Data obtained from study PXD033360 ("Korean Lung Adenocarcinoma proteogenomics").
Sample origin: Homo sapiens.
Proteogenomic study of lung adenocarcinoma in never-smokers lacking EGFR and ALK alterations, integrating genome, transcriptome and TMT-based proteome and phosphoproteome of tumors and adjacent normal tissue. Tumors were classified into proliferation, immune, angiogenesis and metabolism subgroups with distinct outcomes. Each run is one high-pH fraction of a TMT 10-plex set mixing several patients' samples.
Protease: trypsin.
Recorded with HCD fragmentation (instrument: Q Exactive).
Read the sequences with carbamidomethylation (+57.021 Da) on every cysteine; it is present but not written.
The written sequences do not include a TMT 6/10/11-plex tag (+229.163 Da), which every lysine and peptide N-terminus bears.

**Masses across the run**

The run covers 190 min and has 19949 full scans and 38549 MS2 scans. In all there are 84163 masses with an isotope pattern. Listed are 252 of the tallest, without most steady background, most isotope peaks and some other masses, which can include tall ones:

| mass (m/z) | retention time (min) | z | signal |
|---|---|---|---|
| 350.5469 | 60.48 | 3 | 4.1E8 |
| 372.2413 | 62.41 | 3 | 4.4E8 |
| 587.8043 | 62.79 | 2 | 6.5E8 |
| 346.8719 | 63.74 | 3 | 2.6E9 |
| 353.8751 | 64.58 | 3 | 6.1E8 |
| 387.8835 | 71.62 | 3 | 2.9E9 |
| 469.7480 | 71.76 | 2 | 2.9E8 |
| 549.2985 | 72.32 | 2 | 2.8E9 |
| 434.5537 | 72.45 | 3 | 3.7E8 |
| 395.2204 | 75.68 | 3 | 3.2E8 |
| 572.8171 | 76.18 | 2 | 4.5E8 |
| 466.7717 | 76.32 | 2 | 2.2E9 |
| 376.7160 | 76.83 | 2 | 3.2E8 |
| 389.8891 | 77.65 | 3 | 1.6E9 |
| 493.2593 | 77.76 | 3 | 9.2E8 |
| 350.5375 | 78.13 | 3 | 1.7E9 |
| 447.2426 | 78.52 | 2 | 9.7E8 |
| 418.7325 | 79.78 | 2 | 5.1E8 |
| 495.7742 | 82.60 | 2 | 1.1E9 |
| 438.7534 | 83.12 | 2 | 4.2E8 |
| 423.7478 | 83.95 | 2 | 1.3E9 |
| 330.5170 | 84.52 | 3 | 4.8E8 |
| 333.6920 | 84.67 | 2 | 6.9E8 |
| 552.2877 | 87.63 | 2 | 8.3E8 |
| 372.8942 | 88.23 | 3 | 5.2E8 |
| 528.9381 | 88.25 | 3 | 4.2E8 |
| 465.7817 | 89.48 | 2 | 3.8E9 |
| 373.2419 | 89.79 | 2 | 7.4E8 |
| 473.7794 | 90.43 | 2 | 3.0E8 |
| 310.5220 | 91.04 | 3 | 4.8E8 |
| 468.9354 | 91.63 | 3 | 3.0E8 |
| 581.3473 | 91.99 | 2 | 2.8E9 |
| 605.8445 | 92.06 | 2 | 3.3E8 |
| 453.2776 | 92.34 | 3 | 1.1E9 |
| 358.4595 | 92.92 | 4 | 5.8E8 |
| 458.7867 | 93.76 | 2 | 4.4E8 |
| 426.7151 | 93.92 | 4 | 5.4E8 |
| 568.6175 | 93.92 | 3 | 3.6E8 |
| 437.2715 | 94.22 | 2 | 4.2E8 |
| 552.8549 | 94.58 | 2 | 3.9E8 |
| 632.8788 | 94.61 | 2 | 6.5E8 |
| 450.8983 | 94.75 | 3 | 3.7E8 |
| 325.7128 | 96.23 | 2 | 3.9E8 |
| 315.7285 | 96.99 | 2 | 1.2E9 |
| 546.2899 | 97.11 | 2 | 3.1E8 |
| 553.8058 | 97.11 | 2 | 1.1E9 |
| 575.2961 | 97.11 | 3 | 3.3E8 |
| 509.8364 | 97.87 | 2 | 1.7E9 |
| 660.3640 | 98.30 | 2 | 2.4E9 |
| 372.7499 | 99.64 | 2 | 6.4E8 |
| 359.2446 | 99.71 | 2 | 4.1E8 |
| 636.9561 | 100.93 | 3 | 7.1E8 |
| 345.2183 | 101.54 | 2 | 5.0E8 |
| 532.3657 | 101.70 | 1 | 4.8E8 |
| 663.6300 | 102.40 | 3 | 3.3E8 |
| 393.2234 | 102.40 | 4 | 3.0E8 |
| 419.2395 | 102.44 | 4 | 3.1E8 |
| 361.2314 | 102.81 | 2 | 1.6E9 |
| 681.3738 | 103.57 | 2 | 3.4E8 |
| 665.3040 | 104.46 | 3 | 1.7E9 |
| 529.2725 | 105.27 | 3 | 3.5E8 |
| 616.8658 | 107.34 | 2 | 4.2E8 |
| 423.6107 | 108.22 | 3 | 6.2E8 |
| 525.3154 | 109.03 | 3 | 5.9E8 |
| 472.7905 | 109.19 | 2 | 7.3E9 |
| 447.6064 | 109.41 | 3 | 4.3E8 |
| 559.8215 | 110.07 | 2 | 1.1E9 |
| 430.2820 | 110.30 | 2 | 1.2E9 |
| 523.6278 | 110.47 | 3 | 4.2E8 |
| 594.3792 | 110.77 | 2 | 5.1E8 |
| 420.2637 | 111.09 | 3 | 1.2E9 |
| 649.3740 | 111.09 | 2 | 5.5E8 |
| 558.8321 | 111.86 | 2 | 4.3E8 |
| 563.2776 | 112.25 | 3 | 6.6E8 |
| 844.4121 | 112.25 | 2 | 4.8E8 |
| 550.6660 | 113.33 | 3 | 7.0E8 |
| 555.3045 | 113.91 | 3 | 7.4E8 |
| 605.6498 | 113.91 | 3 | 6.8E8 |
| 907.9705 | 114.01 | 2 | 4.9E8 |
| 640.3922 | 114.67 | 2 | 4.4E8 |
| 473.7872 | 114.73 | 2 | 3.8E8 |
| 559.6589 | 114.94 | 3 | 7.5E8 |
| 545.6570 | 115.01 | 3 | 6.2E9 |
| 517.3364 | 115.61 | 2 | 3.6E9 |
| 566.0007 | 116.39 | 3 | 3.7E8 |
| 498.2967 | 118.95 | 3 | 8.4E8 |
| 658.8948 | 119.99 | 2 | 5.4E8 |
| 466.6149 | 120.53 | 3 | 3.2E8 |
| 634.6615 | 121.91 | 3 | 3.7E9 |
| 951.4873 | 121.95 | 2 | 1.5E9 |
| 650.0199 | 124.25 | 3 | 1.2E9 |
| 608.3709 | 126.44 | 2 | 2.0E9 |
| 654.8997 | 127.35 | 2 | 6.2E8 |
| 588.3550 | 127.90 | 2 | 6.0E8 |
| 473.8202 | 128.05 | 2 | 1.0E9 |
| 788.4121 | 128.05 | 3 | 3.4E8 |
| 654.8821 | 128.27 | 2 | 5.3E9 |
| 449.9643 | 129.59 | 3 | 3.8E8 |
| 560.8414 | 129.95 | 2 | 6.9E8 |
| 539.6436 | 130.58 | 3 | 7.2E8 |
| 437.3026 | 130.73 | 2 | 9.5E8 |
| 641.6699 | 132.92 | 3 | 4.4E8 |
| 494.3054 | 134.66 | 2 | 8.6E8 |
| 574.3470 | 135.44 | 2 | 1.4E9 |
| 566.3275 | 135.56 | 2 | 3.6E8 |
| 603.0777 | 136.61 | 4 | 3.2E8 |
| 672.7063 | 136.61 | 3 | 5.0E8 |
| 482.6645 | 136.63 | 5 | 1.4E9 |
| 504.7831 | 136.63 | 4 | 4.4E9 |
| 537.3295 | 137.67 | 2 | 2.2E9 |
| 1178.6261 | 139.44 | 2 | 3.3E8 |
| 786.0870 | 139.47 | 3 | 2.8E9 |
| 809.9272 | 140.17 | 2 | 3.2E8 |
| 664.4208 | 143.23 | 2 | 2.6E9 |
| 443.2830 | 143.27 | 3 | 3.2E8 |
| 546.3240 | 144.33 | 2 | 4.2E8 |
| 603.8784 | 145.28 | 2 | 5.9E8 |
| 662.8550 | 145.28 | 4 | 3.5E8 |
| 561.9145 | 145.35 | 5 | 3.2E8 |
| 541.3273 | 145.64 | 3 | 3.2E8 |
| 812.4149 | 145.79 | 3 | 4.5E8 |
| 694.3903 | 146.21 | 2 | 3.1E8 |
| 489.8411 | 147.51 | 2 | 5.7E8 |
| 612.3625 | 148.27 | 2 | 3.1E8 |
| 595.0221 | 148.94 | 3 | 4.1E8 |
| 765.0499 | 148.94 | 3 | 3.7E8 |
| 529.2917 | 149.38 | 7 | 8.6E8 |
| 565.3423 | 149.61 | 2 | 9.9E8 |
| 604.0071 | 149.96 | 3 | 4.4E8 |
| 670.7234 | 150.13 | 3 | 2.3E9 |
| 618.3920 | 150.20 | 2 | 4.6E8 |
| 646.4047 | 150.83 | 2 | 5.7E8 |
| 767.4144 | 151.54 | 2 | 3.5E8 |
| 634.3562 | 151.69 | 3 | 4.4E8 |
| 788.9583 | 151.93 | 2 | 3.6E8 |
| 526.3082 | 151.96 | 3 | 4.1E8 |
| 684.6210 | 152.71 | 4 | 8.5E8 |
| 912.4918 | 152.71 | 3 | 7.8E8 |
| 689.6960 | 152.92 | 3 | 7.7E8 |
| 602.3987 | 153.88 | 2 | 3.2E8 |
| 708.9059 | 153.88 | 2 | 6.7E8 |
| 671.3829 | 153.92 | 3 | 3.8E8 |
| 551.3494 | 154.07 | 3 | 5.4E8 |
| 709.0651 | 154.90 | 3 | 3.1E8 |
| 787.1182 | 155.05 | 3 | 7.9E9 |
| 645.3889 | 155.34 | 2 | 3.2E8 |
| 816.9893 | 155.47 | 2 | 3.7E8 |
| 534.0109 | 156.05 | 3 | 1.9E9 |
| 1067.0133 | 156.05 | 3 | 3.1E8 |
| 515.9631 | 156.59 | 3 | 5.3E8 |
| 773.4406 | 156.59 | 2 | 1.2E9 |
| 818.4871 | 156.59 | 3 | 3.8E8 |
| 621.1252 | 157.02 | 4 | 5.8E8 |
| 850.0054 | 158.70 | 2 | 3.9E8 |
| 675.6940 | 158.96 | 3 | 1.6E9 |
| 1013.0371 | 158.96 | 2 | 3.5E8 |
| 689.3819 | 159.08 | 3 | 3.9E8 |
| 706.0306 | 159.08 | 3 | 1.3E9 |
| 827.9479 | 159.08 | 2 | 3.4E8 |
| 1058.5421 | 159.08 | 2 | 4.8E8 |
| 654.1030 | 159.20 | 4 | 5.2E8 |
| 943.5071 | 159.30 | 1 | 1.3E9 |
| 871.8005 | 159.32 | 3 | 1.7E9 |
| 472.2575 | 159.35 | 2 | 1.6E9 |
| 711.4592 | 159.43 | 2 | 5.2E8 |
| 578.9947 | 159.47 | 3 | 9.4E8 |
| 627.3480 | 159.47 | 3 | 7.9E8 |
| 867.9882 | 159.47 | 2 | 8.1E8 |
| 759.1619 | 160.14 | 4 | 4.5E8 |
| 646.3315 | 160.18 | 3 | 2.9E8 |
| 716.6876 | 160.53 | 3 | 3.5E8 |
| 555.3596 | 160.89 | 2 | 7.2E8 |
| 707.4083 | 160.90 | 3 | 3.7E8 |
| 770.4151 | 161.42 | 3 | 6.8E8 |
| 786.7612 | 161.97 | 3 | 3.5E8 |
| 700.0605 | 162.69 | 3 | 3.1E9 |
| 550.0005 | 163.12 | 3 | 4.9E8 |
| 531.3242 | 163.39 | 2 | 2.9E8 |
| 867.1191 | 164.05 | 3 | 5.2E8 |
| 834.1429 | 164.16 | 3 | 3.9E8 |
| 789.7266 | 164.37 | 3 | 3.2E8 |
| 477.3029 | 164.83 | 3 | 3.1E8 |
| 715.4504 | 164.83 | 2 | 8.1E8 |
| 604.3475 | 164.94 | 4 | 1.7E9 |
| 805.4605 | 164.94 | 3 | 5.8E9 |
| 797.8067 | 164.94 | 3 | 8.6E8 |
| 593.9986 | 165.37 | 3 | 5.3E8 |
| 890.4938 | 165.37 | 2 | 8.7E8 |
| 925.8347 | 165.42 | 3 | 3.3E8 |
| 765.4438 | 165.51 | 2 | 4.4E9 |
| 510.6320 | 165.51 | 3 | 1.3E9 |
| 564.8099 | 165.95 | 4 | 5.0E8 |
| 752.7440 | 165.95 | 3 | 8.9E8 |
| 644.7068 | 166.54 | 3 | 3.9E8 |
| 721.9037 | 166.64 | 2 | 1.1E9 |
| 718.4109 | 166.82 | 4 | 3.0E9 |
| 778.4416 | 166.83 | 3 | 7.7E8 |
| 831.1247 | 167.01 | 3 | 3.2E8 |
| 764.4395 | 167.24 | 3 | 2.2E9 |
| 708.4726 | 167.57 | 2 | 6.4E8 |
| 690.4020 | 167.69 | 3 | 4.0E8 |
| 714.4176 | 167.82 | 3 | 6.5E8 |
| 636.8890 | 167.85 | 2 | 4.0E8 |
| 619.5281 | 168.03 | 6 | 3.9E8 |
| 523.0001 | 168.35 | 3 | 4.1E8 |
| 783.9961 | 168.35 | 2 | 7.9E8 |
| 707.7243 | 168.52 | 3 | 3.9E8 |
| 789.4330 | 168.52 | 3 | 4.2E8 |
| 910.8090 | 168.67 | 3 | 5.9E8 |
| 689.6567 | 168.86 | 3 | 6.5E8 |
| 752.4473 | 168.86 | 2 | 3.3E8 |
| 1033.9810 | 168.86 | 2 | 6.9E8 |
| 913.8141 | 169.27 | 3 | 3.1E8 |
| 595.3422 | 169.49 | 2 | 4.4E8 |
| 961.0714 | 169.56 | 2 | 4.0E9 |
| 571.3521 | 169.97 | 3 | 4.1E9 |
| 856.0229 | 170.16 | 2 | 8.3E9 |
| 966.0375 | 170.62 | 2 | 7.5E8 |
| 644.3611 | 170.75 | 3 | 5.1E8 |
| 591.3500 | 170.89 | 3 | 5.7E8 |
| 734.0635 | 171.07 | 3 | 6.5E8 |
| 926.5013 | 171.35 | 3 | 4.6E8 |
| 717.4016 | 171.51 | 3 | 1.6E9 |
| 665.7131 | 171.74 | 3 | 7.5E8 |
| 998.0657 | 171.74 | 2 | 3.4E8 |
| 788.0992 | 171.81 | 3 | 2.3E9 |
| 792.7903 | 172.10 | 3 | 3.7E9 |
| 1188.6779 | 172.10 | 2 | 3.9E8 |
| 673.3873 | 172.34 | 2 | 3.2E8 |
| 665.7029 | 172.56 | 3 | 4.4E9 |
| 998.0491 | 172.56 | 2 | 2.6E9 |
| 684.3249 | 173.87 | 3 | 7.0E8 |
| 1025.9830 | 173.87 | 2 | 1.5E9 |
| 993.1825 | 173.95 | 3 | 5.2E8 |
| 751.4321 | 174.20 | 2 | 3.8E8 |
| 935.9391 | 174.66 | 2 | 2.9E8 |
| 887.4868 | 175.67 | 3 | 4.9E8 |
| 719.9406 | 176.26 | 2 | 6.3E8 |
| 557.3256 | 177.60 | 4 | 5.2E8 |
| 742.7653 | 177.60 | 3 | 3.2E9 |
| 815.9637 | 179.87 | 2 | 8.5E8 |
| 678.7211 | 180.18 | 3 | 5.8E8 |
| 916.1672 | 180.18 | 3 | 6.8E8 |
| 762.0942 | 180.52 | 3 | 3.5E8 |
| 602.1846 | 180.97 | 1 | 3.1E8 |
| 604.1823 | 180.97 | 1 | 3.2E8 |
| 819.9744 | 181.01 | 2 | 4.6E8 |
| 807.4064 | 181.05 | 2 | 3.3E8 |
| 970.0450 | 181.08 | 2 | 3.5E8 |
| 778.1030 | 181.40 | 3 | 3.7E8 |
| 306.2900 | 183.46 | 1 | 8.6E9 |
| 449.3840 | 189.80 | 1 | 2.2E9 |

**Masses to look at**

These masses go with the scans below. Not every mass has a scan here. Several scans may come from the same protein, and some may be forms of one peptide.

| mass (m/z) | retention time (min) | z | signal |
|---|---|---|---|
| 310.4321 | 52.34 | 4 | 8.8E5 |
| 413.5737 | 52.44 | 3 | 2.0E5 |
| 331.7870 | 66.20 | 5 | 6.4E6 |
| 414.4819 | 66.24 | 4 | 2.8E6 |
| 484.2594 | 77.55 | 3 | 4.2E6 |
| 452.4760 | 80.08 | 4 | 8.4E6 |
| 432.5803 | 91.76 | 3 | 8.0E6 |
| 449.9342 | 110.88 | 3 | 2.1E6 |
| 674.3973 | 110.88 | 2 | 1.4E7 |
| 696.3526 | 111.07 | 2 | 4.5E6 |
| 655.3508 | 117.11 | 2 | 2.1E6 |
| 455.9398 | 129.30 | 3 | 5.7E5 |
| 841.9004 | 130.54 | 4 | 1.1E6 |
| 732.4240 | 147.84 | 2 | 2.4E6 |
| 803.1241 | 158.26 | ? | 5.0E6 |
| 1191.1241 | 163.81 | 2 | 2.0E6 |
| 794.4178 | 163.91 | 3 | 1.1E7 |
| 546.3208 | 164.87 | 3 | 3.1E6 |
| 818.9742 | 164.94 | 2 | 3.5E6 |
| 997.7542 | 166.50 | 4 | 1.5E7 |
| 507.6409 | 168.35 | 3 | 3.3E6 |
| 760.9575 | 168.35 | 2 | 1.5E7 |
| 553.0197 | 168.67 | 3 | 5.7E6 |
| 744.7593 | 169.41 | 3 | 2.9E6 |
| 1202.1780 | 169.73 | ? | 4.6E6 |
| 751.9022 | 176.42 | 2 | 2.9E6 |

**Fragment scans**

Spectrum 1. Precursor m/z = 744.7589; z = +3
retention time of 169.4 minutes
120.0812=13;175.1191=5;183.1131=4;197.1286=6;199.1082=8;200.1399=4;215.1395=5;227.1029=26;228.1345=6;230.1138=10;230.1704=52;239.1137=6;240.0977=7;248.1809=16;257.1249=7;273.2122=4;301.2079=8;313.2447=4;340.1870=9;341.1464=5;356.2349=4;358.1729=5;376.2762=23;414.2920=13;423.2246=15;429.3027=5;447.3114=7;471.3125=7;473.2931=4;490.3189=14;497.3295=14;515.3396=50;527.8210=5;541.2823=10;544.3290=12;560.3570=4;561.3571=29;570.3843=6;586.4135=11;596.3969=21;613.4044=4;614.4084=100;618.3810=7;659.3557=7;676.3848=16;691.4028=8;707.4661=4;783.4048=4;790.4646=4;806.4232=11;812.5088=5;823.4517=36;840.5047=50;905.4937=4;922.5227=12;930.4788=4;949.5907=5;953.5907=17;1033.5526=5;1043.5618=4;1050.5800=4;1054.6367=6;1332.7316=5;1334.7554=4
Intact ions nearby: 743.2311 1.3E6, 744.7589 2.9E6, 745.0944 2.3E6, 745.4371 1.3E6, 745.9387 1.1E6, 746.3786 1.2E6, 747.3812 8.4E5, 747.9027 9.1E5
Explained peaks:
490.3189,y2 +KN
561.3571,y3 +A
676.3848,y4 +D
823.4517,y5 +F
922.5227,y6 +V
1050.5800,y7 +Q
301.2079,b1 +A
414.2920,b2 +L
515.3396,b3 +T
614.4084,b4 +V
840.5047,b6 +PE
953.5907,b7 +L
1054.6367,b8 +T
473.2931,y2-NH3
544.3290,y3-NH3
659.3557,y4-NH3
806.4232,y5-NH3
905.4937,y6-NH3
1033.5526,y7-NH3
497.3295,b3-H2O
596.3969,b4-H2O
273.2122,a1
586.4135,a4
812.5088,a6
197.1286,internal VP
199.1082,internal PE-CO
200.1399,internal QV-CO
215.1395,internal LT
227.1029,internal PE
228.1345,internal QV
230.1138,internal TQ
257.1249,internal QQ
340.1870,internal PEL
358.1729,internal TQQ
429.3027,internal AK
691.4028,internal FDAK
120.0812,Imm-F
230.1704,cleaved tag
Candidates:
- ALTVPELTQQVFDAKN, probability 0.99

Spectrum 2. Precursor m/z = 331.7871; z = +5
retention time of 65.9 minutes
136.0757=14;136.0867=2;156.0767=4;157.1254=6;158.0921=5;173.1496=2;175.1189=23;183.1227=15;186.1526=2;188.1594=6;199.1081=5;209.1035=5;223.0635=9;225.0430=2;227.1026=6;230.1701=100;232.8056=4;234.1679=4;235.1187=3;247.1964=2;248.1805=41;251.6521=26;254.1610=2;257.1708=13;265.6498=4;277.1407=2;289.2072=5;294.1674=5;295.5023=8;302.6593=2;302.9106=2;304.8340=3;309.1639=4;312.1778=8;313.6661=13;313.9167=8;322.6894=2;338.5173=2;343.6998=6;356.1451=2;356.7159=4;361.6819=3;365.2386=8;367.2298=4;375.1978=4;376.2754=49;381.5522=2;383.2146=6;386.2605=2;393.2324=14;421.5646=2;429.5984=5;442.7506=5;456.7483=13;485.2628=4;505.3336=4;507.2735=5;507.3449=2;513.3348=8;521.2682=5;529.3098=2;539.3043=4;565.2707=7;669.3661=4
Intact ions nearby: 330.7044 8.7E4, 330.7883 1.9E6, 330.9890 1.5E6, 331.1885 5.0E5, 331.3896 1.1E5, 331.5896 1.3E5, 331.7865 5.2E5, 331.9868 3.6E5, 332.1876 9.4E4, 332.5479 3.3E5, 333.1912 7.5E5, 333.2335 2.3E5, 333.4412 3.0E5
Explained peaks:
376.2754,y1 +K
513.3348,y2 +H
257.1708,y2++
485.2628,y6++
421.5646,y8+++ +HR
393.2324,b1 +Y
265.6498,b2++ +H
343.6998,b3++ +R
456.7483,b5++ +PE
304.8340,b5+++
521.2682,b6++ +E
669.3661,b3-NH3
365.2386,a1
356.1451,internal PEE
136.0757,Imm-Y
230.1701,cleaved tag
Candidates:
- YHRPEETHK, probability 0.99

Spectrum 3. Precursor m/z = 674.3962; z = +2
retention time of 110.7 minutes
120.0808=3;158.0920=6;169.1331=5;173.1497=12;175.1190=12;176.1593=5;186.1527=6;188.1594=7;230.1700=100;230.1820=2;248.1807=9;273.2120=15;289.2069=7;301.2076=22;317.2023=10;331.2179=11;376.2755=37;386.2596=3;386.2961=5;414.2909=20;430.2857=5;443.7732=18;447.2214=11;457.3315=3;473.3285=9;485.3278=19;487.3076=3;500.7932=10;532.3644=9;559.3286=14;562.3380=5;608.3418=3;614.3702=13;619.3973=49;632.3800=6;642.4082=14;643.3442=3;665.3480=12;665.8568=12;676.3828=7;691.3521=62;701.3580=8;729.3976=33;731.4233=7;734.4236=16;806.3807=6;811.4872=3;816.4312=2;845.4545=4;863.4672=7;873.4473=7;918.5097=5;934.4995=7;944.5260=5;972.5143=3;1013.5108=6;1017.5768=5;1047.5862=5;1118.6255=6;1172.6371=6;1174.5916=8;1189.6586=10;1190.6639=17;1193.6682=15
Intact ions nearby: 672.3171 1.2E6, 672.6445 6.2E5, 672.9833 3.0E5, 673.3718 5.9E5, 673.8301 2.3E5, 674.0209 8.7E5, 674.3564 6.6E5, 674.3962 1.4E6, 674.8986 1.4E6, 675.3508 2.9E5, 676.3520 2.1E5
Explained peaks:
376.2755,y1 +K
562.3380,y3 +GE
676.3828,y4 +N
918.5097,y6 +EI
1017.5768,y7 +V
331.2179,b1 +T
430.2857,b2 +V
559.3286,b3 +E
972.5143,b7
487.3076,y2-H2O
944.5260,a7
230.1700,cleaved tag
Candidates:
- TVEINGEK, probability 0.90

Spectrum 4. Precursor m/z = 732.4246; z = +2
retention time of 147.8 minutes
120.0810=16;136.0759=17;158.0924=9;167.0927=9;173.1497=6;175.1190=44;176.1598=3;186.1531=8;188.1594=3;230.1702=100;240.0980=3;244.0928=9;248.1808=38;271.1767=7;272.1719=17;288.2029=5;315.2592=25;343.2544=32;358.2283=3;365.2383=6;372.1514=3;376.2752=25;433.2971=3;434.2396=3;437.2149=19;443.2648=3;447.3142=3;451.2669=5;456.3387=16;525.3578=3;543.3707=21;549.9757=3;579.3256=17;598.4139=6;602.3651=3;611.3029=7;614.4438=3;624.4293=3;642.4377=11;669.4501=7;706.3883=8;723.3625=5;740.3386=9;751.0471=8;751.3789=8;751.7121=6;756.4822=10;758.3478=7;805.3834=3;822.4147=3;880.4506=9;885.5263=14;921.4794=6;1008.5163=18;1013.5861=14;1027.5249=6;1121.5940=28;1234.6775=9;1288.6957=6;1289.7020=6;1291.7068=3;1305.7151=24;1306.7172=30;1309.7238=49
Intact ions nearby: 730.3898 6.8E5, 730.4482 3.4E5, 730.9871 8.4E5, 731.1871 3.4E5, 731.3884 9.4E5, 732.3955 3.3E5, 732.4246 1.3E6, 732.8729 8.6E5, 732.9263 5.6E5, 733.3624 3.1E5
Explained peaks:
175.1190,y1 +R
288.2029,y2 +I
451.2669,y3 +Y
579.3256,y4 +Q
822.4147,y6 +NE
921.4794,y7 +V
1008.5163,y8 +S
1121.5940,y9 +L
343.2544,b1 +L
456.3387,b2 +L
543.3707,b3 +S
642.4377,b4 +V
756.4822,b5 +N
885.5263,b6 +E
1013.5861,b7 +Q
158.0924,y1-NH3
271.1767,y2-NH3
434.2396,y3-NH3
805.3834,y6-NH3
525.3578,b3-H2O
624.4293,b4-H2O
315.2592,a1
614.4438,a4
372.1514,internal NEQ
136.0759,Imm-Y
230.1702,cleaved tag
Candidates:
- LLSVNEQYIR, probability 0.99

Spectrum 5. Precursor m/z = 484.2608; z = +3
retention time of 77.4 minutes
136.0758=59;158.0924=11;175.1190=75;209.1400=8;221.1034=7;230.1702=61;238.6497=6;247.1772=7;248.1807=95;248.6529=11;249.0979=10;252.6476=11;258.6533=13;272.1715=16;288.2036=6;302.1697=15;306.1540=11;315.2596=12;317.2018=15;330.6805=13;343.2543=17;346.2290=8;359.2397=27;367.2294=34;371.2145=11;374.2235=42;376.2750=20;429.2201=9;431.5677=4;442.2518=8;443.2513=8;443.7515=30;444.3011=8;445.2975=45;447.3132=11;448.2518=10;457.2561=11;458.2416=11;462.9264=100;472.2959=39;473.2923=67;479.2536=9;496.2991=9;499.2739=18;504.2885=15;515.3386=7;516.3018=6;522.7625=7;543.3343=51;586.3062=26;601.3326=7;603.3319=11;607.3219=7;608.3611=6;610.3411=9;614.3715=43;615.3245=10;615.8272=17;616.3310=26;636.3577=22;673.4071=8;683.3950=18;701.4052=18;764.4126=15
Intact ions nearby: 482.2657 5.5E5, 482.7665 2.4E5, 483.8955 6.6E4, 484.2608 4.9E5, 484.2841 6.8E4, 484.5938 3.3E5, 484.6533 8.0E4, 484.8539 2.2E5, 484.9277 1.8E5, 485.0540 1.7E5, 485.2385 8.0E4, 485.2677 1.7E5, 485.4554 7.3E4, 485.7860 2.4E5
Explained peaks:
175.1190,y1 +R
516.3018,y5
258.6533,y5++
603.3319,y6 +S
302.1697,y6++
343.2543,b1 +I
472.2959,b2 +E
543.3343,b3 +A
614.3715,b4 +A
701.4052,b5 +S
158.0924,y1-NH3
371.2145,y3-NH3
442.2518,y4-NH3
499.2739,y5-NH3
586.3062,y6-NH3
683.3950,b5-H2O
315.2596,a1
444.3011,a2
515.3386,a3
673.4071,a5
462.9264,precursor-CH4SO+++
230.1702,cleaved tag
Candidates:
- IEAASM[+15.9949]SGAGRR, probability 0.99

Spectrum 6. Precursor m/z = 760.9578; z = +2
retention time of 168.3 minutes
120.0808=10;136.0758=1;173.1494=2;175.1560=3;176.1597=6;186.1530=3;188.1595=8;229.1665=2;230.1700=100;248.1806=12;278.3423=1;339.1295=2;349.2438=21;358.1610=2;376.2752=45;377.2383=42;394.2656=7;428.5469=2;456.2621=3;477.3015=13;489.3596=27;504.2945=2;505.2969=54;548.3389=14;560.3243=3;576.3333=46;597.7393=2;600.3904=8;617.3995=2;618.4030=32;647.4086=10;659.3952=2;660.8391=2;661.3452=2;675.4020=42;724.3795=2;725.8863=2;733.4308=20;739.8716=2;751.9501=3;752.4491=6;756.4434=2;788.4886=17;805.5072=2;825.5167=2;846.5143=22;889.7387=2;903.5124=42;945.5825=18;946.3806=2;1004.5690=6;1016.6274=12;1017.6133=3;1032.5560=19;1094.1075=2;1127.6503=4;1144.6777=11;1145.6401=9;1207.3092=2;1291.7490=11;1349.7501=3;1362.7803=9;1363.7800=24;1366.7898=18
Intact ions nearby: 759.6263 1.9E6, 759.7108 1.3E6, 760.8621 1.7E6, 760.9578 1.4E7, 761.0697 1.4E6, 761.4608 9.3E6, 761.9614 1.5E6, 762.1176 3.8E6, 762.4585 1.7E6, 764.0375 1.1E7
Explained peaks:
376.2752,y1 +K
489.3596,y2 +L
618.4030,y3 +E
733.4308,y4 +D
846.5143,y5 +L
945.5825,y6 +V
1016.6274,y7 +A
1144.6777,y8 +Q
377.2383,b1 +F
505.2969,b2 +Q
576.3333,b3 +A
675.4020,b4 +V
788.4886,b5 +L
903.5124,b6 +D
1032.5560,b7 +E
1145.6401,b8 +L
600.3904,y3-H2O
349.2438,a1
477.3015,a2
548.3389,a3
647.4086,a4
751.9501,precursor-H2O++
752.4491,precursor-NH3++
358.1610,internal LDE
120.0808,Imm-F
230.1700,cleaved tag
Candidates:
- FQAVLDELK, probability 0.99

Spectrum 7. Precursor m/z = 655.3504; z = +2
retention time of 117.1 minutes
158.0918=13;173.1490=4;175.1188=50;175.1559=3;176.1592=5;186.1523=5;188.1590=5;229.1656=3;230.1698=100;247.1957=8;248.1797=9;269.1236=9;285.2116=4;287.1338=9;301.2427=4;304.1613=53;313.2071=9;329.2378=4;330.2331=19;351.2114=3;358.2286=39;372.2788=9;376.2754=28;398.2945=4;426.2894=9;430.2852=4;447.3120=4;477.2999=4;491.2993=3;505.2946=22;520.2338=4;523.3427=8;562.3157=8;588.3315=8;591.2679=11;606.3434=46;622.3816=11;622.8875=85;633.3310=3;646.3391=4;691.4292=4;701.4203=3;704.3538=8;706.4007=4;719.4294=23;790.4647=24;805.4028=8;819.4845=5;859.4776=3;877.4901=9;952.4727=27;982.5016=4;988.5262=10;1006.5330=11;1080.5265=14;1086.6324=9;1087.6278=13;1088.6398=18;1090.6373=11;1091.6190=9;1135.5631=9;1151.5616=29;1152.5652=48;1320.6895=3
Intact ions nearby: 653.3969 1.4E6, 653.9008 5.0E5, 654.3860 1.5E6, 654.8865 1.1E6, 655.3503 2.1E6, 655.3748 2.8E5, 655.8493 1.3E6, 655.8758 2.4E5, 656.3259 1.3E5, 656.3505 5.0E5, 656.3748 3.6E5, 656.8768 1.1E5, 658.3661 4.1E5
Explained peaks:
175.1188,y1 +R
304.1613,y2 +E
520.2338,y4 +SE
591.2679,y5 +A
704.3538,y6 +I
805.4028,y7 +T
952.4727,y8 +F
358.2286,b1 +Q
505.2946,b2 +F
606.3434,b3 +T
719.4294,b4 +I
790.4647,b5 +A
877.4901,b6 +S
1006.5330,b7 +E
158.0918,y1-NH3
287.1338,y2-NH3
588.3315,b3-H2O
701.4203,b4-H2O
859.4776,b6-H2O
988.5262,b7-H2O
330.2331,a1
477.2999,a2
691.4292,a4
646.3391,precursor-H2O++
230.1698,cleaved tag
Candidates:
- QFTIASEER, probability 0.99

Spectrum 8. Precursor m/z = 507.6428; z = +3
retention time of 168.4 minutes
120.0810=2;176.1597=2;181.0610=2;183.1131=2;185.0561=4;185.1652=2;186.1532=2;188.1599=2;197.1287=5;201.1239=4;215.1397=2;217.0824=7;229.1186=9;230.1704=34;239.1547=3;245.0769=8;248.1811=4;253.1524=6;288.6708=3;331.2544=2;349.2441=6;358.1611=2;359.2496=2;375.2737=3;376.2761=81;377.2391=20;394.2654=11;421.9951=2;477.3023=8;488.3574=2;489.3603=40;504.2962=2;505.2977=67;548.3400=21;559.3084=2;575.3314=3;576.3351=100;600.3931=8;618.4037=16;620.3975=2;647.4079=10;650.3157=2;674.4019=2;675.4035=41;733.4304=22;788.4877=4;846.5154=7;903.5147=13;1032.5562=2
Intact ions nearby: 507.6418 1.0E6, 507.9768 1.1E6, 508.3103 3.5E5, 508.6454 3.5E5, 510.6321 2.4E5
Same neutral mass as scan 6, in a different charge state and at about the same time. The peaks in common include scan 6's b5, b6, b7, y1, y2, y3, y4 and y5.
Explained peaks:
376.2761,y1 +K
489.3603,y2 +L
618.4037,y3 +E
733.4304,y4 +D
846.5154,y5 +L
377.2391,b1 +F
505.2977,b2 +Q
576.3351,b3 +A
675.4035,b4 +V
788.4877,b5 +L
903.5147,b6 +D
1032.5562,b7 +E
359.2496,y1-NH3
600.3931,y3-H2O
559.3084,b3-NH3
349.2441,a1
477.3023,a2
548.3400,a3
647.4079,a4
201.1239,internal LD-CO
217.0824,internal DE-CO
229.1186,internal LD
245.0769,internal DE
358.1611,internal LDE
120.0810,Imm-F
230.1704,cleaved tag
Candidates:
- FQAVLDELK, probability 0.99

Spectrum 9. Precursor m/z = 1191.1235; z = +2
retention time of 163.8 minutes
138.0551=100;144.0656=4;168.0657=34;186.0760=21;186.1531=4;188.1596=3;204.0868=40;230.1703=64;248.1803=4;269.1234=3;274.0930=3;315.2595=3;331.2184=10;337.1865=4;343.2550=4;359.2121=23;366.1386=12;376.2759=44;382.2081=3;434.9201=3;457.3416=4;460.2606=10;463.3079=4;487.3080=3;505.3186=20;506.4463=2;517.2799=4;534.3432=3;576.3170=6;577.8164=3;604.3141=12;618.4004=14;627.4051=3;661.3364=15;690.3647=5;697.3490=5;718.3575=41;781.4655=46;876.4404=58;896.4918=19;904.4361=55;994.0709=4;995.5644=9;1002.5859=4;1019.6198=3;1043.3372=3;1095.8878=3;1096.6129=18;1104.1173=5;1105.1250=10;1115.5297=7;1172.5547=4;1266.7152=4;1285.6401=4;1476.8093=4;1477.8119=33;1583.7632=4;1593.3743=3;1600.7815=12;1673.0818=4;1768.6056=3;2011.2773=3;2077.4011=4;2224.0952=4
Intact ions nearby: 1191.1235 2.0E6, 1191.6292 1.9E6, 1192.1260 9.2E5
Explained peaks:
376.2759,y1 +K
505.3186,y2 +E
618.4004,y3 +L
781.4655,y4 +Y
896.4918,y5 +D
995.5644,y6 +V
1096.6129,y7 +T
1266.7152,y9 +GL
1477.8119,y11 +PN
359.2121,b1 +E
460.2606,b2 +T
517.2799,b3 +G
604.3141,b4 +S
661.3364,b5 +G
718.3575,b6 +G
904.4361,b7 +W
1115.5297,b9 +PN
1172.5547,b10 +G
1285.6401,b11 +L
1600.7815,b14 +TVD
487.3080,y2-H2O
1583.7632,b14-NH3
331.2184,a1
576.3170,a4
690.3647,a6
876.4404,a7
269.1234,internal PNG
382.2081,internal PNGL
230.1703,cleaved tag
Candidates:
- ETGSGGWPNGLTVDYLEK, probability 0.99

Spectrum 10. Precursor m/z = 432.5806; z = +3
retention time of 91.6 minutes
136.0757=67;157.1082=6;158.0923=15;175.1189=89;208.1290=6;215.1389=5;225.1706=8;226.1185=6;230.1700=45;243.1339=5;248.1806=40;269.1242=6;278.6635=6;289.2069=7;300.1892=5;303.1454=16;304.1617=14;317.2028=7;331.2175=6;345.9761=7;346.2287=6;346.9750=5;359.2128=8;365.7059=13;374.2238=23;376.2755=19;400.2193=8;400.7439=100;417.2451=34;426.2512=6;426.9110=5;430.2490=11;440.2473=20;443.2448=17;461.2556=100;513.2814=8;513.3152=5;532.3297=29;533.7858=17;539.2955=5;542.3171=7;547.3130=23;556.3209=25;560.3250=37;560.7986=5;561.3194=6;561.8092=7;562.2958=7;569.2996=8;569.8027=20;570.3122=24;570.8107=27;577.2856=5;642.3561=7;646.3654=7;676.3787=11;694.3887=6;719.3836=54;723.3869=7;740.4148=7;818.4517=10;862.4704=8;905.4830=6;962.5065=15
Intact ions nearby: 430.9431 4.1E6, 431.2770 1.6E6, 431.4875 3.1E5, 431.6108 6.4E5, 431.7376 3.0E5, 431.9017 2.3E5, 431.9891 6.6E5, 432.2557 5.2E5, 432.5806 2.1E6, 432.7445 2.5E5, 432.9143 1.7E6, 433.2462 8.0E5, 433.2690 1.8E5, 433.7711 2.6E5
Explained peaks:
175.1189,y1 +R
304.1617,y2 +E
417.2451,y3 +L
317.2028,b1 +S
374.2238,b2 +G
461.2556,b3 +S
560.3250,b4 +V
723.3869,b5 +Y
440.2473,b6++ +R
157.1082,y1-H2O
158.0923,y1-NH3
400.2193,y3-NH3
556.3209,y4-NH3
278.6635,y4-NH3++
719.3836,y5-NH3
818.4517,y6-NH3
905.4830,y7-NH3
962.5065,y8-NH3
443.2448,b3-H2O
542.3171,b4-H2O
862.4704,b6-NH3
289.2069,a1
346.2287,a2
532.3297,a4
215.1389,internal LE-CO
243.1339,internal LE
562.2958,internal YRLE
136.0757,Imm-Y
230.1700,cleaved tag
Candidates:
- SGSVYRLER, probability 0.99

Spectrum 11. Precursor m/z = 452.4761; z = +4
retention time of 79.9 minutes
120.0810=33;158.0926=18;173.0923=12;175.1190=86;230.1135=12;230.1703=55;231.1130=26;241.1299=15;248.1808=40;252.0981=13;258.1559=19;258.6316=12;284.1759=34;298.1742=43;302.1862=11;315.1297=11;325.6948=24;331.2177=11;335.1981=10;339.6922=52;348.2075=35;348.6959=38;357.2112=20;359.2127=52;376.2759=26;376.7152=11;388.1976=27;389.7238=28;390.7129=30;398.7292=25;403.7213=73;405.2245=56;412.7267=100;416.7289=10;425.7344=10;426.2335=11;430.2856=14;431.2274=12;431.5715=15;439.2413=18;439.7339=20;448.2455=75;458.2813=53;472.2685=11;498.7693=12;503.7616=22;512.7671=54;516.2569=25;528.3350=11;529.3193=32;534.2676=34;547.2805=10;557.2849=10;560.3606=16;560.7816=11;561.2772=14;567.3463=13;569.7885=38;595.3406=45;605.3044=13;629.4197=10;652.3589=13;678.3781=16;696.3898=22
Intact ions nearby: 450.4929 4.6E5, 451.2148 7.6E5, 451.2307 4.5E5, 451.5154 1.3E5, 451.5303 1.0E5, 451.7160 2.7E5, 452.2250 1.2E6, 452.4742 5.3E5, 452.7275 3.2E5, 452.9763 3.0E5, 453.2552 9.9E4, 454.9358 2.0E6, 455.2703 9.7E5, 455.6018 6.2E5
Explained peaks:
175.1190,y1 +R
359.2127,b1 +E
458.2813,b2 +V
595.3406,b3 +H
298.1742,b3++
696.3898,b4 +T
348.6959,b4++
412.7267,b5++ +Q
448.2455,b6++ +A
512.7671,b7++ +E
569.7885,b8++ +N
605.3044,b9++ +A
158.0926,y1-NH3
258.1559,y2-CH4SO
405.2245,y3-CH4SO
534.2676,y4-CH4SO
678.3781,b4-H2O
339.6922,b4-H2O++
403.7213,b5-H2O++
439.2413,b6-H2O++
439.7339,b6-NH3++
503.7616,b7-H2O++
560.7816,b8-H2O++
561.2772,b8-NH3++
331.2177,a1
430.2856,a2
567.3463,a3
230.1135,internal TQ
315.1297,internal AEN
120.0810,Imm-F
230.1703,cleaved tag
Candidates:
- EVHTQAENAEFM[+15.9949]R, probability 0.90

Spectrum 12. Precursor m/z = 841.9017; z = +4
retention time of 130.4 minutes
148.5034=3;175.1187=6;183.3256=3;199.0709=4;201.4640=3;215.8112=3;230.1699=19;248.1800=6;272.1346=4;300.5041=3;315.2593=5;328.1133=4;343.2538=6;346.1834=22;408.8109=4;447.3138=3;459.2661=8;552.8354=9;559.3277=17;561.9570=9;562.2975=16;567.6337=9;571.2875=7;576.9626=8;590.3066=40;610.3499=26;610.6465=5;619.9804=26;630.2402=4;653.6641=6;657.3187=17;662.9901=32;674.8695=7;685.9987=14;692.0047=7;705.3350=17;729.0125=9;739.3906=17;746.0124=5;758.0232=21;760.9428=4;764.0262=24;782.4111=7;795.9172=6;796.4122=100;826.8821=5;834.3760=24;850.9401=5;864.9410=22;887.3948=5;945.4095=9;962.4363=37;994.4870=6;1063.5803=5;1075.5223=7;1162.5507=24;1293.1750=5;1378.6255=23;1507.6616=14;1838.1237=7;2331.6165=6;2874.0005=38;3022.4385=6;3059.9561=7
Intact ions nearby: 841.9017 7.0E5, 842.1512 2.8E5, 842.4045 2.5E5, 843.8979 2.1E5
Explained peaks:
175.1187,y1 +R
346.1834,y3 +GN
459.2661,y4 +L
590.3066,y5 +M
705.3350,y6 +D
834.3760,y7 +E
962.4363,y8 +Q
1075.5223,y9 +L
1162.5507,y10 +S
1378.6255,y12 +SE
1507.6616,y13 +E
887.3948,y15++ +HE
343.2538,b1 +L
559.3277,b3 +TD
552.8354,b6++ +TSK
610.3499,b7++ +D
674.8695,b8++ +E
739.3906,b9++ +E
796.4122,b10++ +N
864.9410,b11++ +H
576.9626,b11+++
619.9804,b12+++ +E
662.9901,b13+++ +E
692.0047,b14+++ +S
764.0262,b16+++ +ES
272.1346,y2-NH3
945.4095,y8-NH3
315.2593,a1
230.1699,cleaved tag
Candidates:
- LTDTSKDEENHEESESLQEDMLGNR, probability 0.99

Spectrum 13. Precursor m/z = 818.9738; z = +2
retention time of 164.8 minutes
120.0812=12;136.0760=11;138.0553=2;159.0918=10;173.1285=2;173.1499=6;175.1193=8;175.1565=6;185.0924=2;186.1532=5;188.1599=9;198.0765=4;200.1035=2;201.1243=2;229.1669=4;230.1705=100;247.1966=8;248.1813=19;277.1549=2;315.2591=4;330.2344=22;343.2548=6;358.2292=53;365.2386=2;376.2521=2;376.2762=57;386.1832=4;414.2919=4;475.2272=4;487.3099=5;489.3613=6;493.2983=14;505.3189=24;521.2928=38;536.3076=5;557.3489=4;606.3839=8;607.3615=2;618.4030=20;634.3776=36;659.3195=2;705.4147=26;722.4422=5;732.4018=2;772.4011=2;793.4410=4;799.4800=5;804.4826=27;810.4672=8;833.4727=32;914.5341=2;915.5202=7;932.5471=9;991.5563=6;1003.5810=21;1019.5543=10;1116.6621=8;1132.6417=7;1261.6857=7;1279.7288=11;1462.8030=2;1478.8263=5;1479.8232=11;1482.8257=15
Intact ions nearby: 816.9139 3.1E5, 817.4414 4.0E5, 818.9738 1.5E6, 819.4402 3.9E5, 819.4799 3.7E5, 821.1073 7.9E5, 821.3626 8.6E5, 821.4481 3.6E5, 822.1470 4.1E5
Explained peaks:
376.2762,y1 +K
505.3189,y2 +E
618.4030,y3 +L
804.4826,y4 +W
932.5471,y5 +Q
1003.5810,y6 +A
1116.6621,y7 +L
1279.7288,y8 +Y
358.2292,b1 +Q
521.2928,b2 +Y
634.3776,b3 +L
705.4147,b4 +A
833.4727,b5 +Q
1019.5543,b6 +W
1132.6417,b7 +L
1261.6857,b8 +E
487.3099,y2-H2O
914.5341,y5-H2O
915.5202,y5-NH3
330.2344,a1
493.2983,a2
606.3839,a3
991.5563,a6
810.4672,precursor-NH3++
200.1035,internal AQ
277.1549,internal YL
386.1832,internal AQW
136.0760,Imm-Y
159.0918,Imm-W
230.1705,cleaved tag
Candidates:
- QYLAQWLEK, probability 0.99

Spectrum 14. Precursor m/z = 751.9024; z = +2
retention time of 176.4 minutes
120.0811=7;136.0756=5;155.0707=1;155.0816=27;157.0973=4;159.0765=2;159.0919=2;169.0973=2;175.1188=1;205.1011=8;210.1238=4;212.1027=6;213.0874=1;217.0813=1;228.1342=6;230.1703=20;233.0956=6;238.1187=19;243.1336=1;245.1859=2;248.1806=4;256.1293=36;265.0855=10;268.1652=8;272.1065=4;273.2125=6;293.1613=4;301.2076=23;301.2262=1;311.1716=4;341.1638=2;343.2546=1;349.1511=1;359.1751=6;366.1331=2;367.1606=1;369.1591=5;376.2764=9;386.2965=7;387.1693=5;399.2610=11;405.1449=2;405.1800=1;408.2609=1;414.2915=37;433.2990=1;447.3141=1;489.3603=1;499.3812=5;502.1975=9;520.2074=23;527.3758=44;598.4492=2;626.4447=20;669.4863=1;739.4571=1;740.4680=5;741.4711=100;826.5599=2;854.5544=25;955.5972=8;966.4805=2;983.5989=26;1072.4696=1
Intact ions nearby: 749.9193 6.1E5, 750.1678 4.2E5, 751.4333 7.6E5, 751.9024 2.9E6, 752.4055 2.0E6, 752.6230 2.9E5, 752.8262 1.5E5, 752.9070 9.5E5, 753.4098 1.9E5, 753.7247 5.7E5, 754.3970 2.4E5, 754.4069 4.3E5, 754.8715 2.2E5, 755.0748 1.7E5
Explained peaks:
265.0855,y2 +MD
366.1331,y3 +T
520.2074,y5 +PG
301.2076,b1 +A
414.2915,b2 +I
527.3758,b3 +L
626.4447,b4 +V
741.4711,b5 +D
854.5544,b6 +L
983.5989,b7 +E
405.1449,y4-H2O
502.1975,y5-H2O
273.2125,a1
386.2965,a2
499.3812,a3
598.4492,a4
826.5599,a6
955.5972,a7
155.0816,internal PG
159.0765,internal GT
205.1011,internal TM-CO
233.0956,internal TM
238.1187,internal PGT-H2O
243.1336,internal LE
256.1293,internal PGT
387.1693,internal PGTM
230.1703,cleaved tag
Candidates:
- AILVDLEPGTMD, probability 0.99

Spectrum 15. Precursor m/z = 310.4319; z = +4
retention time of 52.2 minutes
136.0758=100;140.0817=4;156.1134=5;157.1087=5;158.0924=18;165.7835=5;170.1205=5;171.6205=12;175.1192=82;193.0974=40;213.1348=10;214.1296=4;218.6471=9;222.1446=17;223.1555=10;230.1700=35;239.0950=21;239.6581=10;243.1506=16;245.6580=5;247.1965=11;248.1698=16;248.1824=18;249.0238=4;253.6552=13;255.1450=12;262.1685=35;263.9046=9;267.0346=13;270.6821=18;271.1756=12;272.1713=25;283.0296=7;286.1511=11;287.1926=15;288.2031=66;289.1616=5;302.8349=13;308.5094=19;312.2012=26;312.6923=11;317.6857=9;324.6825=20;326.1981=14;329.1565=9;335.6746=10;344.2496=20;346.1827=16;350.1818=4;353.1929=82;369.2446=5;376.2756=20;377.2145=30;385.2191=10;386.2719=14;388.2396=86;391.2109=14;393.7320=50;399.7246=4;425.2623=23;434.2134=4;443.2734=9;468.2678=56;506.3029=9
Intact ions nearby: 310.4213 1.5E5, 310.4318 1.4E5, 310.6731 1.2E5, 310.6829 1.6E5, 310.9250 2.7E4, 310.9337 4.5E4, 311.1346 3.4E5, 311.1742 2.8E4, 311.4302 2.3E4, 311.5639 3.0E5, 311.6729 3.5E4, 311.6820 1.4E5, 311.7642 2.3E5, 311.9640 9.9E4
Explained peaks:
175.1192,y1 +R
288.2031,y2 +I
425.2623,y3 +H
213.1348,y3++
386.2719,b1 +R
262.1685,b2++ +H
326.1981,b3++ +Q
157.1087,y1-H2O
158.0924,y1-NH3
271.1756,y2-NH3
286.1511,y4-NH3++
350.1818,y5-NH3++
506.3029,b2-NH3
253.6552,b2-NH3++
317.6857,b3-NH3++
136.0758,Imm-Y
230.1700,cleaved tag
Candidates:
- RHQYHIR, probability 0.99

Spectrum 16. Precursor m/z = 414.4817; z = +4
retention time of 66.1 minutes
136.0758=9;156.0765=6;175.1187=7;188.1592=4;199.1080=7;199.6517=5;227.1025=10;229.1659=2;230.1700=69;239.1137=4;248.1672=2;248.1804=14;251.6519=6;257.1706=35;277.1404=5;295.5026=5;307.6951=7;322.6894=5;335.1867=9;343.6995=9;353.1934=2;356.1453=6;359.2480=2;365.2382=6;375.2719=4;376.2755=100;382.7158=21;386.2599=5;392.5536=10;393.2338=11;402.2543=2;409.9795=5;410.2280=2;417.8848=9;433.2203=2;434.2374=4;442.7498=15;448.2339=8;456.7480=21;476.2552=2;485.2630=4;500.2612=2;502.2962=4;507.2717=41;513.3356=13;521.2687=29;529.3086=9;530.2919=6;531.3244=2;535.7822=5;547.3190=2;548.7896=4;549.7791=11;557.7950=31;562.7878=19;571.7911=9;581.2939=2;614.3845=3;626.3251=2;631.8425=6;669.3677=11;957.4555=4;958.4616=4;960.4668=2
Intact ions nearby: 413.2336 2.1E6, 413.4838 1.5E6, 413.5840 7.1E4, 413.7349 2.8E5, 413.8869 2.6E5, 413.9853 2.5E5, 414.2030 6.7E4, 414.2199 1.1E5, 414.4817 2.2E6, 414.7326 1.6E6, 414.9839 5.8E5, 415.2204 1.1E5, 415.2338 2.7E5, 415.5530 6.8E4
Same neutral mass as scan 2, at another charge and at about the same time. Shared peaks include scan 2's b1, b3++, b5++, b6++, y1, y2, y2++ and y6++.
Explained peaks:
376.2755,y1 +K
513.3356,y2 +H
257.1706,y2++
614.3845,y3 +T
307.6951,y3++
485.2630,y6++ +PEE
631.8425,y8++ +HR
393.2338,b1 +Y
530.2919,b2 +H
343.6995,b3++ +R
456.7480,b5++ +PE
521.2687,b6++ +E
571.7911,b7++ +T
359.2480,y1-NH3
476.2552,y6-H2O++
669.3677,b3-NH3
335.1867,b3-NH3++
448.2339,b5-NH3++
562.7878,b7-H2O++
365.2382,a1
502.2962,a2
409.9795,precursor-H2O++++
410.2280,precursor-NH3++++
199.1080,internal PE-CO
227.1025,internal PE
239.1137,internal TH
356.1453,internal PEE
136.0758,Imm-Y
230.1700,cleaved tag
Candidates:
- YHRPEETHK, probability 0.99

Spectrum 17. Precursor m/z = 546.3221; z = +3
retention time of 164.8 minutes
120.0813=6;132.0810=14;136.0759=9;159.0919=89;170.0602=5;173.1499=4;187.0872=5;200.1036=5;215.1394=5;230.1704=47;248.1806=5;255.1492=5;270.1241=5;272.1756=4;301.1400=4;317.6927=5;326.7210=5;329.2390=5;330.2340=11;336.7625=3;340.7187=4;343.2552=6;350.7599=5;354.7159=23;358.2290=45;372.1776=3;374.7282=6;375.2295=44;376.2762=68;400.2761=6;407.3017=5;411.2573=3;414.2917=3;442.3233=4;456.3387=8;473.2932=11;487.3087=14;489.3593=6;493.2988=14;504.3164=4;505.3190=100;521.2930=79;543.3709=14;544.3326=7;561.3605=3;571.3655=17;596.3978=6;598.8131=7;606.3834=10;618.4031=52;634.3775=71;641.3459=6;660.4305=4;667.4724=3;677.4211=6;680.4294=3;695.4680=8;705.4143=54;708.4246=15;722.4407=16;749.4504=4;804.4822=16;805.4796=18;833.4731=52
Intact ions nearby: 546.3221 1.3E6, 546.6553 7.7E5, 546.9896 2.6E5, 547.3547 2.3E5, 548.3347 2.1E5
Same neutral mass as scan 13, at another charge and at about the same time. Shared peaks include scan 13's b2, b3, b4, b5, y1, y2, y3 and y4.
Explained peaks:
376.2762,y1 +K
505.3190,y2 +E
618.4031,y3 +L
804.4822,y4 +W
358.2290,b1 +Q
521.2930,b2 +Y
634.3775,b3 +L
705.4143,b4 +A
833.4731,b5 +Q
487.3087,y2-H2O
330.2340,a1
493.2988,a2
606.3834,a3
677.4211,a4
805.4796,a5
200.1036,internal AQ
136.0759,Imm-Y
159.0919,Imm-W
230.1704,cleaved tag
Candidates:
- QYLAQWLEK, probability 0.99

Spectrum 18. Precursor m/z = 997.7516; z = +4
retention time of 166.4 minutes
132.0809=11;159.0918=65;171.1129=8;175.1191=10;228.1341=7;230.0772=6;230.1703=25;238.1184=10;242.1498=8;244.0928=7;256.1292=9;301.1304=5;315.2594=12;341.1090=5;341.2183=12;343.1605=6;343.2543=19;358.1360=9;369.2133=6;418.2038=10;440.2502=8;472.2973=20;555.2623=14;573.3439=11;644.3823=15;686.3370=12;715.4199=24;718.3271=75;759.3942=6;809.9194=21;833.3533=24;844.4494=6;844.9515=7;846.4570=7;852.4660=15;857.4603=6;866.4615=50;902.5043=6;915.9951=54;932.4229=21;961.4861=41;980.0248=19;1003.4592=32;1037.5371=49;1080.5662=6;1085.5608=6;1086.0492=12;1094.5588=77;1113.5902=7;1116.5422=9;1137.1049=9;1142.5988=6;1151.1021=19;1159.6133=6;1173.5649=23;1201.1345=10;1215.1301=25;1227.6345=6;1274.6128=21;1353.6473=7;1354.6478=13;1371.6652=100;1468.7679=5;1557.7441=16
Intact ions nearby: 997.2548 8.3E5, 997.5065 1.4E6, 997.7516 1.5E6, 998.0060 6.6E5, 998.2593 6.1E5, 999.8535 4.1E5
Explained peaks:
175.1191,y1 +R
418.2038,y3 +NE
555.2623,y4 +H
718.3271,y5 +Y
833.3533,y6 +D
932.4229,y7 +V
1003.4592,y8 +A
1116.5422,y9 +L
1173.5649,y10 +G
1274.6128,y11 +T
1371.6652,y12 +P
686.3370,y12++
1557.7441,y13 +W
343.2543,b1 +I
472.2973,b2 +E
573.3439,b3 +T
644.3823,b4 +A
715.4199,b5 +A
846.4570,b6 +M
961.4861,b7 +D
759.3942,b12++
809.9194,b13++ +T
866.4615,b14++ +L
915.9951,b15++ +V
980.0248,b16++ +Q
1037.5371,b17++ +D
1094.5588,b18++ +N
1151.1021,b19++ +I
1215.1301,b20++ +Q
1353.6473,y12-H2O
1354.6478,y12-NH3
857.4603,b14-H2O++
1085.5608,b18-H2O++
1086.0492,b18-NH3++
1142.5988,b19-NH3++
315.2594,a1
171.1129,internal GL
228.1341,internal VQ
230.0772,internal DN
238.1184,internal PTG-H2O
242.1498,internal IQ
244.0928,internal QD
256.1292,internal PTG
301.1304,internal YH
341.2183,internal LVQ
343.1605,internal VQD
358.1360,internal QDN
369.2133,internal PTGL
440.2502,internal PTGLA
159.0918,Imm-W
230.1703,cleaved tag
Candidates:
- IETAAMDGTLRETLVQDNIQWPTGLAVDYHNER at M+2, probability 0.95

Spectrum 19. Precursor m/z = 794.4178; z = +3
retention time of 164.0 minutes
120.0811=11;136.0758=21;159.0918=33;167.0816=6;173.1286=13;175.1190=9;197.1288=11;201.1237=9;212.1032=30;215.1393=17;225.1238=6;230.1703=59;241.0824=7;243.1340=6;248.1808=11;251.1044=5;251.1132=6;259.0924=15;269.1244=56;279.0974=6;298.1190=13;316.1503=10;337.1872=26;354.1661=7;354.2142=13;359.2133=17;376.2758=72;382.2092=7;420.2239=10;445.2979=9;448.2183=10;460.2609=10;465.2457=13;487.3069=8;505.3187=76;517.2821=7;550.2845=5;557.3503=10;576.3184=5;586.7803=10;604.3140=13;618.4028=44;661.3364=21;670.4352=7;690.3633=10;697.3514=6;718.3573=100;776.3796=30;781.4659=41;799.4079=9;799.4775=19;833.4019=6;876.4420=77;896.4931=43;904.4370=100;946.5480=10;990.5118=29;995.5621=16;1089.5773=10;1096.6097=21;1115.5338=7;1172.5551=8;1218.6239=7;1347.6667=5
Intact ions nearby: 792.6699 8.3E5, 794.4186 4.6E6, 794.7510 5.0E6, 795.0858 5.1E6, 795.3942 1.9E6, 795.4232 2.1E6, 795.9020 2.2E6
The same neutral mass as scan 9, in a different charge state and at about the same time. Recurring here: scan 9's b10, y1, y2, y3, y4, y5, y6 and y7.
Explained peaks:
376.2758,y1 +K
505.3187,y2 +E
618.4028,y3 +L
781.4659,y4 +Y
896.4931,y5 +D
995.5621,y6 +V
1096.6097,y7 +T
359.2133,b1 +E
460.2609,b2 +T
517.2821,b3 +G
604.3140,b4 +S
661.3364,b5 +G
718.3573,b6 +G
904.4370,b7 +W
1115.5338,b9 +PN
1172.5551,b10 +G
487.3069,y2-H2O
576.3184,a4
690.3633,a6
876.4420,a7
173.1286,internal TV-CO
197.1288,internal LT-H2O
201.1237,internal TV
212.1032,internal PN
215.1393,internal LT
225.1238,internal LE-H2O
243.1340,internal LE
251.1044,internal DY-CO
269.1244,internal PNG
279.0974,internal DY
316.1503,internal TVD
382.2092,internal PNGL
136.0758,Imm-Y
159.0918,Imm-W
230.1703,cleaved tag
Candidates:
- ETGSGGWPNGLTVDYLEK, probability 0.99

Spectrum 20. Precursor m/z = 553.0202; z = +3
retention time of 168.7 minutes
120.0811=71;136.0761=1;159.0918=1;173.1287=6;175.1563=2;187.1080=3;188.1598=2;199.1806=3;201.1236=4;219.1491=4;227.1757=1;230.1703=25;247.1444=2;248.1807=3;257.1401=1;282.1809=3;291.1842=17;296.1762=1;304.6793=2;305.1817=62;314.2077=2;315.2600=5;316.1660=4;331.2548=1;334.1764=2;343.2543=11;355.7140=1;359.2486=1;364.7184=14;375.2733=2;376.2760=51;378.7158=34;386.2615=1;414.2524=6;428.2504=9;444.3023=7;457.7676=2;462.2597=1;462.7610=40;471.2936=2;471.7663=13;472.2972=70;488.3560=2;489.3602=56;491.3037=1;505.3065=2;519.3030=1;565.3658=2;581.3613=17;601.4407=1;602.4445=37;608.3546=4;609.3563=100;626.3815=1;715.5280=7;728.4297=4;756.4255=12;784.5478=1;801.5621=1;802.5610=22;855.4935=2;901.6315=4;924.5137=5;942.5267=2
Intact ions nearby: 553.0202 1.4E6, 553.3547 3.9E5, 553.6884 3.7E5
Explained peaks:
376.2760,y1 +K
489.3602,y2 +L
602.4445,y3 +L
715.5280,y4 +I
802.5610,y5 +S
901.6315,y6 +V
343.2543,b1 +L
472.2972,b2 +E
609.3563,b3 +H
305.1817,b3++
756.4255,b4 +F
378.7158,b4++
855.4935,b5 +V
428.2504,b5++
942.5267,b6 +S
471.7663,b6++
359.2486,y1-NH3
784.5478,y5-H2O
296.1762,b3-H2O++
924.5137,b6-H2O
462.7610,b6-H2O++
519.3030,b7-H2O++
315.2600,a1
444.3023,a2
581.3613,a3
728.4297,a4
173.1287,internal SI-CO
187.1080,internal VS
199.1806,internal IL-CO
201.1236,internal SI
219.1491,internal FV-CO
227.1757,internal IL
247.1444,internal FV
314.2077,internal SIL
316.1660,internal FVS-H2O
334.1764,internal FVS
120.0811,Imm-F
230.1703,cleaved tag
Candidates:
- LEHFVSILLK, probability 0.99

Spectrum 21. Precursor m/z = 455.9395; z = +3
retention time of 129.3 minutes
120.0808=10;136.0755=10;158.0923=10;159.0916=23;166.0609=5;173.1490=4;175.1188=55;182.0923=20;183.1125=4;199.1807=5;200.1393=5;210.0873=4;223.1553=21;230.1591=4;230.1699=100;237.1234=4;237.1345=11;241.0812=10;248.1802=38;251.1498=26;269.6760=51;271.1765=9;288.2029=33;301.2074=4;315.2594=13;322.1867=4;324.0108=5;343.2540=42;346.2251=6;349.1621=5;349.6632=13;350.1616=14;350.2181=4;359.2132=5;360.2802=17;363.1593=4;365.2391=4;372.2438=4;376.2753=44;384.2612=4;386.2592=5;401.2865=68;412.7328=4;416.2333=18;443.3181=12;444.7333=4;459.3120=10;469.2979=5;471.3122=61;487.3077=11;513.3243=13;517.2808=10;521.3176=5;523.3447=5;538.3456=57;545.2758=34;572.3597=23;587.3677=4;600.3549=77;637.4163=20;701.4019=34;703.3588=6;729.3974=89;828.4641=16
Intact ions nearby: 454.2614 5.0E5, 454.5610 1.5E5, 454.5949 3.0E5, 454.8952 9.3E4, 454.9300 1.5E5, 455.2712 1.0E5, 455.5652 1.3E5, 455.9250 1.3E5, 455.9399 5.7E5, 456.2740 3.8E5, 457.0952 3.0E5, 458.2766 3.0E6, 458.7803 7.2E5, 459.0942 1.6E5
Explained peaks:
175.1188,y1 +R
288.2029,y2 +L
401.2865,y3 +L
538.3456,y4 +H
269.6760,y4++
637.4163,y5 +V
343.2540,b1 +L
471.3122,b2 +Q
600.3549,b3 +E
729.3974,b4 +E
828.4641,b5 +V
158.0923,y1-NH3
271.1765,y2-NH3
384.2612,y3-NH3
521.3176,y4-NH3
315.2594,a1
443.3181,a2
572.3597,a3
701.4019,a4
223.1553,internal HL-CO
237.1345,internal VH
251.1498,internal HL
350.2181,internal VHL
230.1699,cleaved tag
Candidates:
- LQEEVHLLR, probability 0.99

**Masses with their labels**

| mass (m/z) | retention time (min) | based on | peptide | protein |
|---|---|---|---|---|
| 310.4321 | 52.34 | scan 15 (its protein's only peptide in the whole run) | RHQYHIR | GLUL (rests on one peptide) |
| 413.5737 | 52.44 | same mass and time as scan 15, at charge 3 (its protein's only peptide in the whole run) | RHQYHIR | GLUL (rests on one peptide) |
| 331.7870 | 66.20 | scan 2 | YHRPEETHK | CCAR1 |
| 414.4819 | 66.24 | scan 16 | YHRPEETHK | CCAR1 |
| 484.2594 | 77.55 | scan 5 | IEAASM[+15.9949]SGAGRR | LRP1 |
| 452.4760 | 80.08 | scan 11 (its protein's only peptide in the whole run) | EVHTQAENAEFM[+15.9949]R | HMOX1 (rests on one peptide) |
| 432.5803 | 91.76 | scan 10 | SGSVYRLER | LRP1 |
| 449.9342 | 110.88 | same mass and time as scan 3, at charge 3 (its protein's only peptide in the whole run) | TVEINGEK | RAB35 (or a close relative) (rests on one peptide) |
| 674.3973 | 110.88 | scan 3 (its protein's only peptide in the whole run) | TVEINGEK | RAB35 (or a close relative) (rests on one peptide) |
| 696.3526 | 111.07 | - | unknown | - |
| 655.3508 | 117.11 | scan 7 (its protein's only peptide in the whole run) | QFTIASEER | SESTD1 (rests on one peptide) |
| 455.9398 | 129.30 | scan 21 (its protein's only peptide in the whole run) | LQEEVHLLR | KAZN (rests on one peptide) |
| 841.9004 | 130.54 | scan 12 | LTDTSKDEENHEESESLQEDMLGNR | CCAR1 |
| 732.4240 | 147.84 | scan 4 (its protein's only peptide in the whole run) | LLSVNEQYIR | SRPK1 (rests on one peptide) |
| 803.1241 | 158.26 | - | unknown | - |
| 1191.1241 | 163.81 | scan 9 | ETGSGGWPNGLTVDYLEK | LRP1 |
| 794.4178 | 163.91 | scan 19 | ETGSGGWPNGLTVDYLEK | LRP1 |
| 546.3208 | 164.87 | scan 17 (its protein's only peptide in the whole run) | QYLAQWLEK | STAT1 (rests on one peptide) |
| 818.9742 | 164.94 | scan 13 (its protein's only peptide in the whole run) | QYLAQWLEK | STAT1 (rests on one peptide) |
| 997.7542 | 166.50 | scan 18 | IETAAMDGTLRETLVQDNIQWPTGLAVDYHNER at M+2 | LRP1 |
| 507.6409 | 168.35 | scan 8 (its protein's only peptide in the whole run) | FQAVLDELK | TAF7 (rests on one peptide) |
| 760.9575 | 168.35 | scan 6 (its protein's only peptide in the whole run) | FQAVLDELK | TAF7 (rests on one peptide) |
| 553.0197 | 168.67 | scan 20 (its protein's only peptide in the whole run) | LEHFVSILLK | LRRC8A (rests on one peptide) |
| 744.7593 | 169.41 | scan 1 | ALTVPELTQQVFDAKN | TUBB |
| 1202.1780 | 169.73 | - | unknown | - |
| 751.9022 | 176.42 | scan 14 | AILVDLEPGTMD | TUBB (or a close relative) |

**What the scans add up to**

- Scans 1 and 14: 2 peptides of Tubulin beta chain (TUBB, P07437). These scans cover residues 63-74 and 283-298 of its 444 residues. 1 of the peptides could also come from a close relative.
- Scans 2, 12 and 16: 2 peptides of Cell division cycle and apoptosis regulator protein 1 (CCAR1, Q8IX12). These scans cover residues 550-558 and 979-1003 of its 1150 residues.
- Scans 5, 9, 10, 18 and 19: 4 peptides of Prolow-density lipoprotein receptor-related protein 1 (LRP1, Q07954). These scans cover residues 762-770, 1413-1424, 1429-1446 and 4026-4058 of its 4544 residues.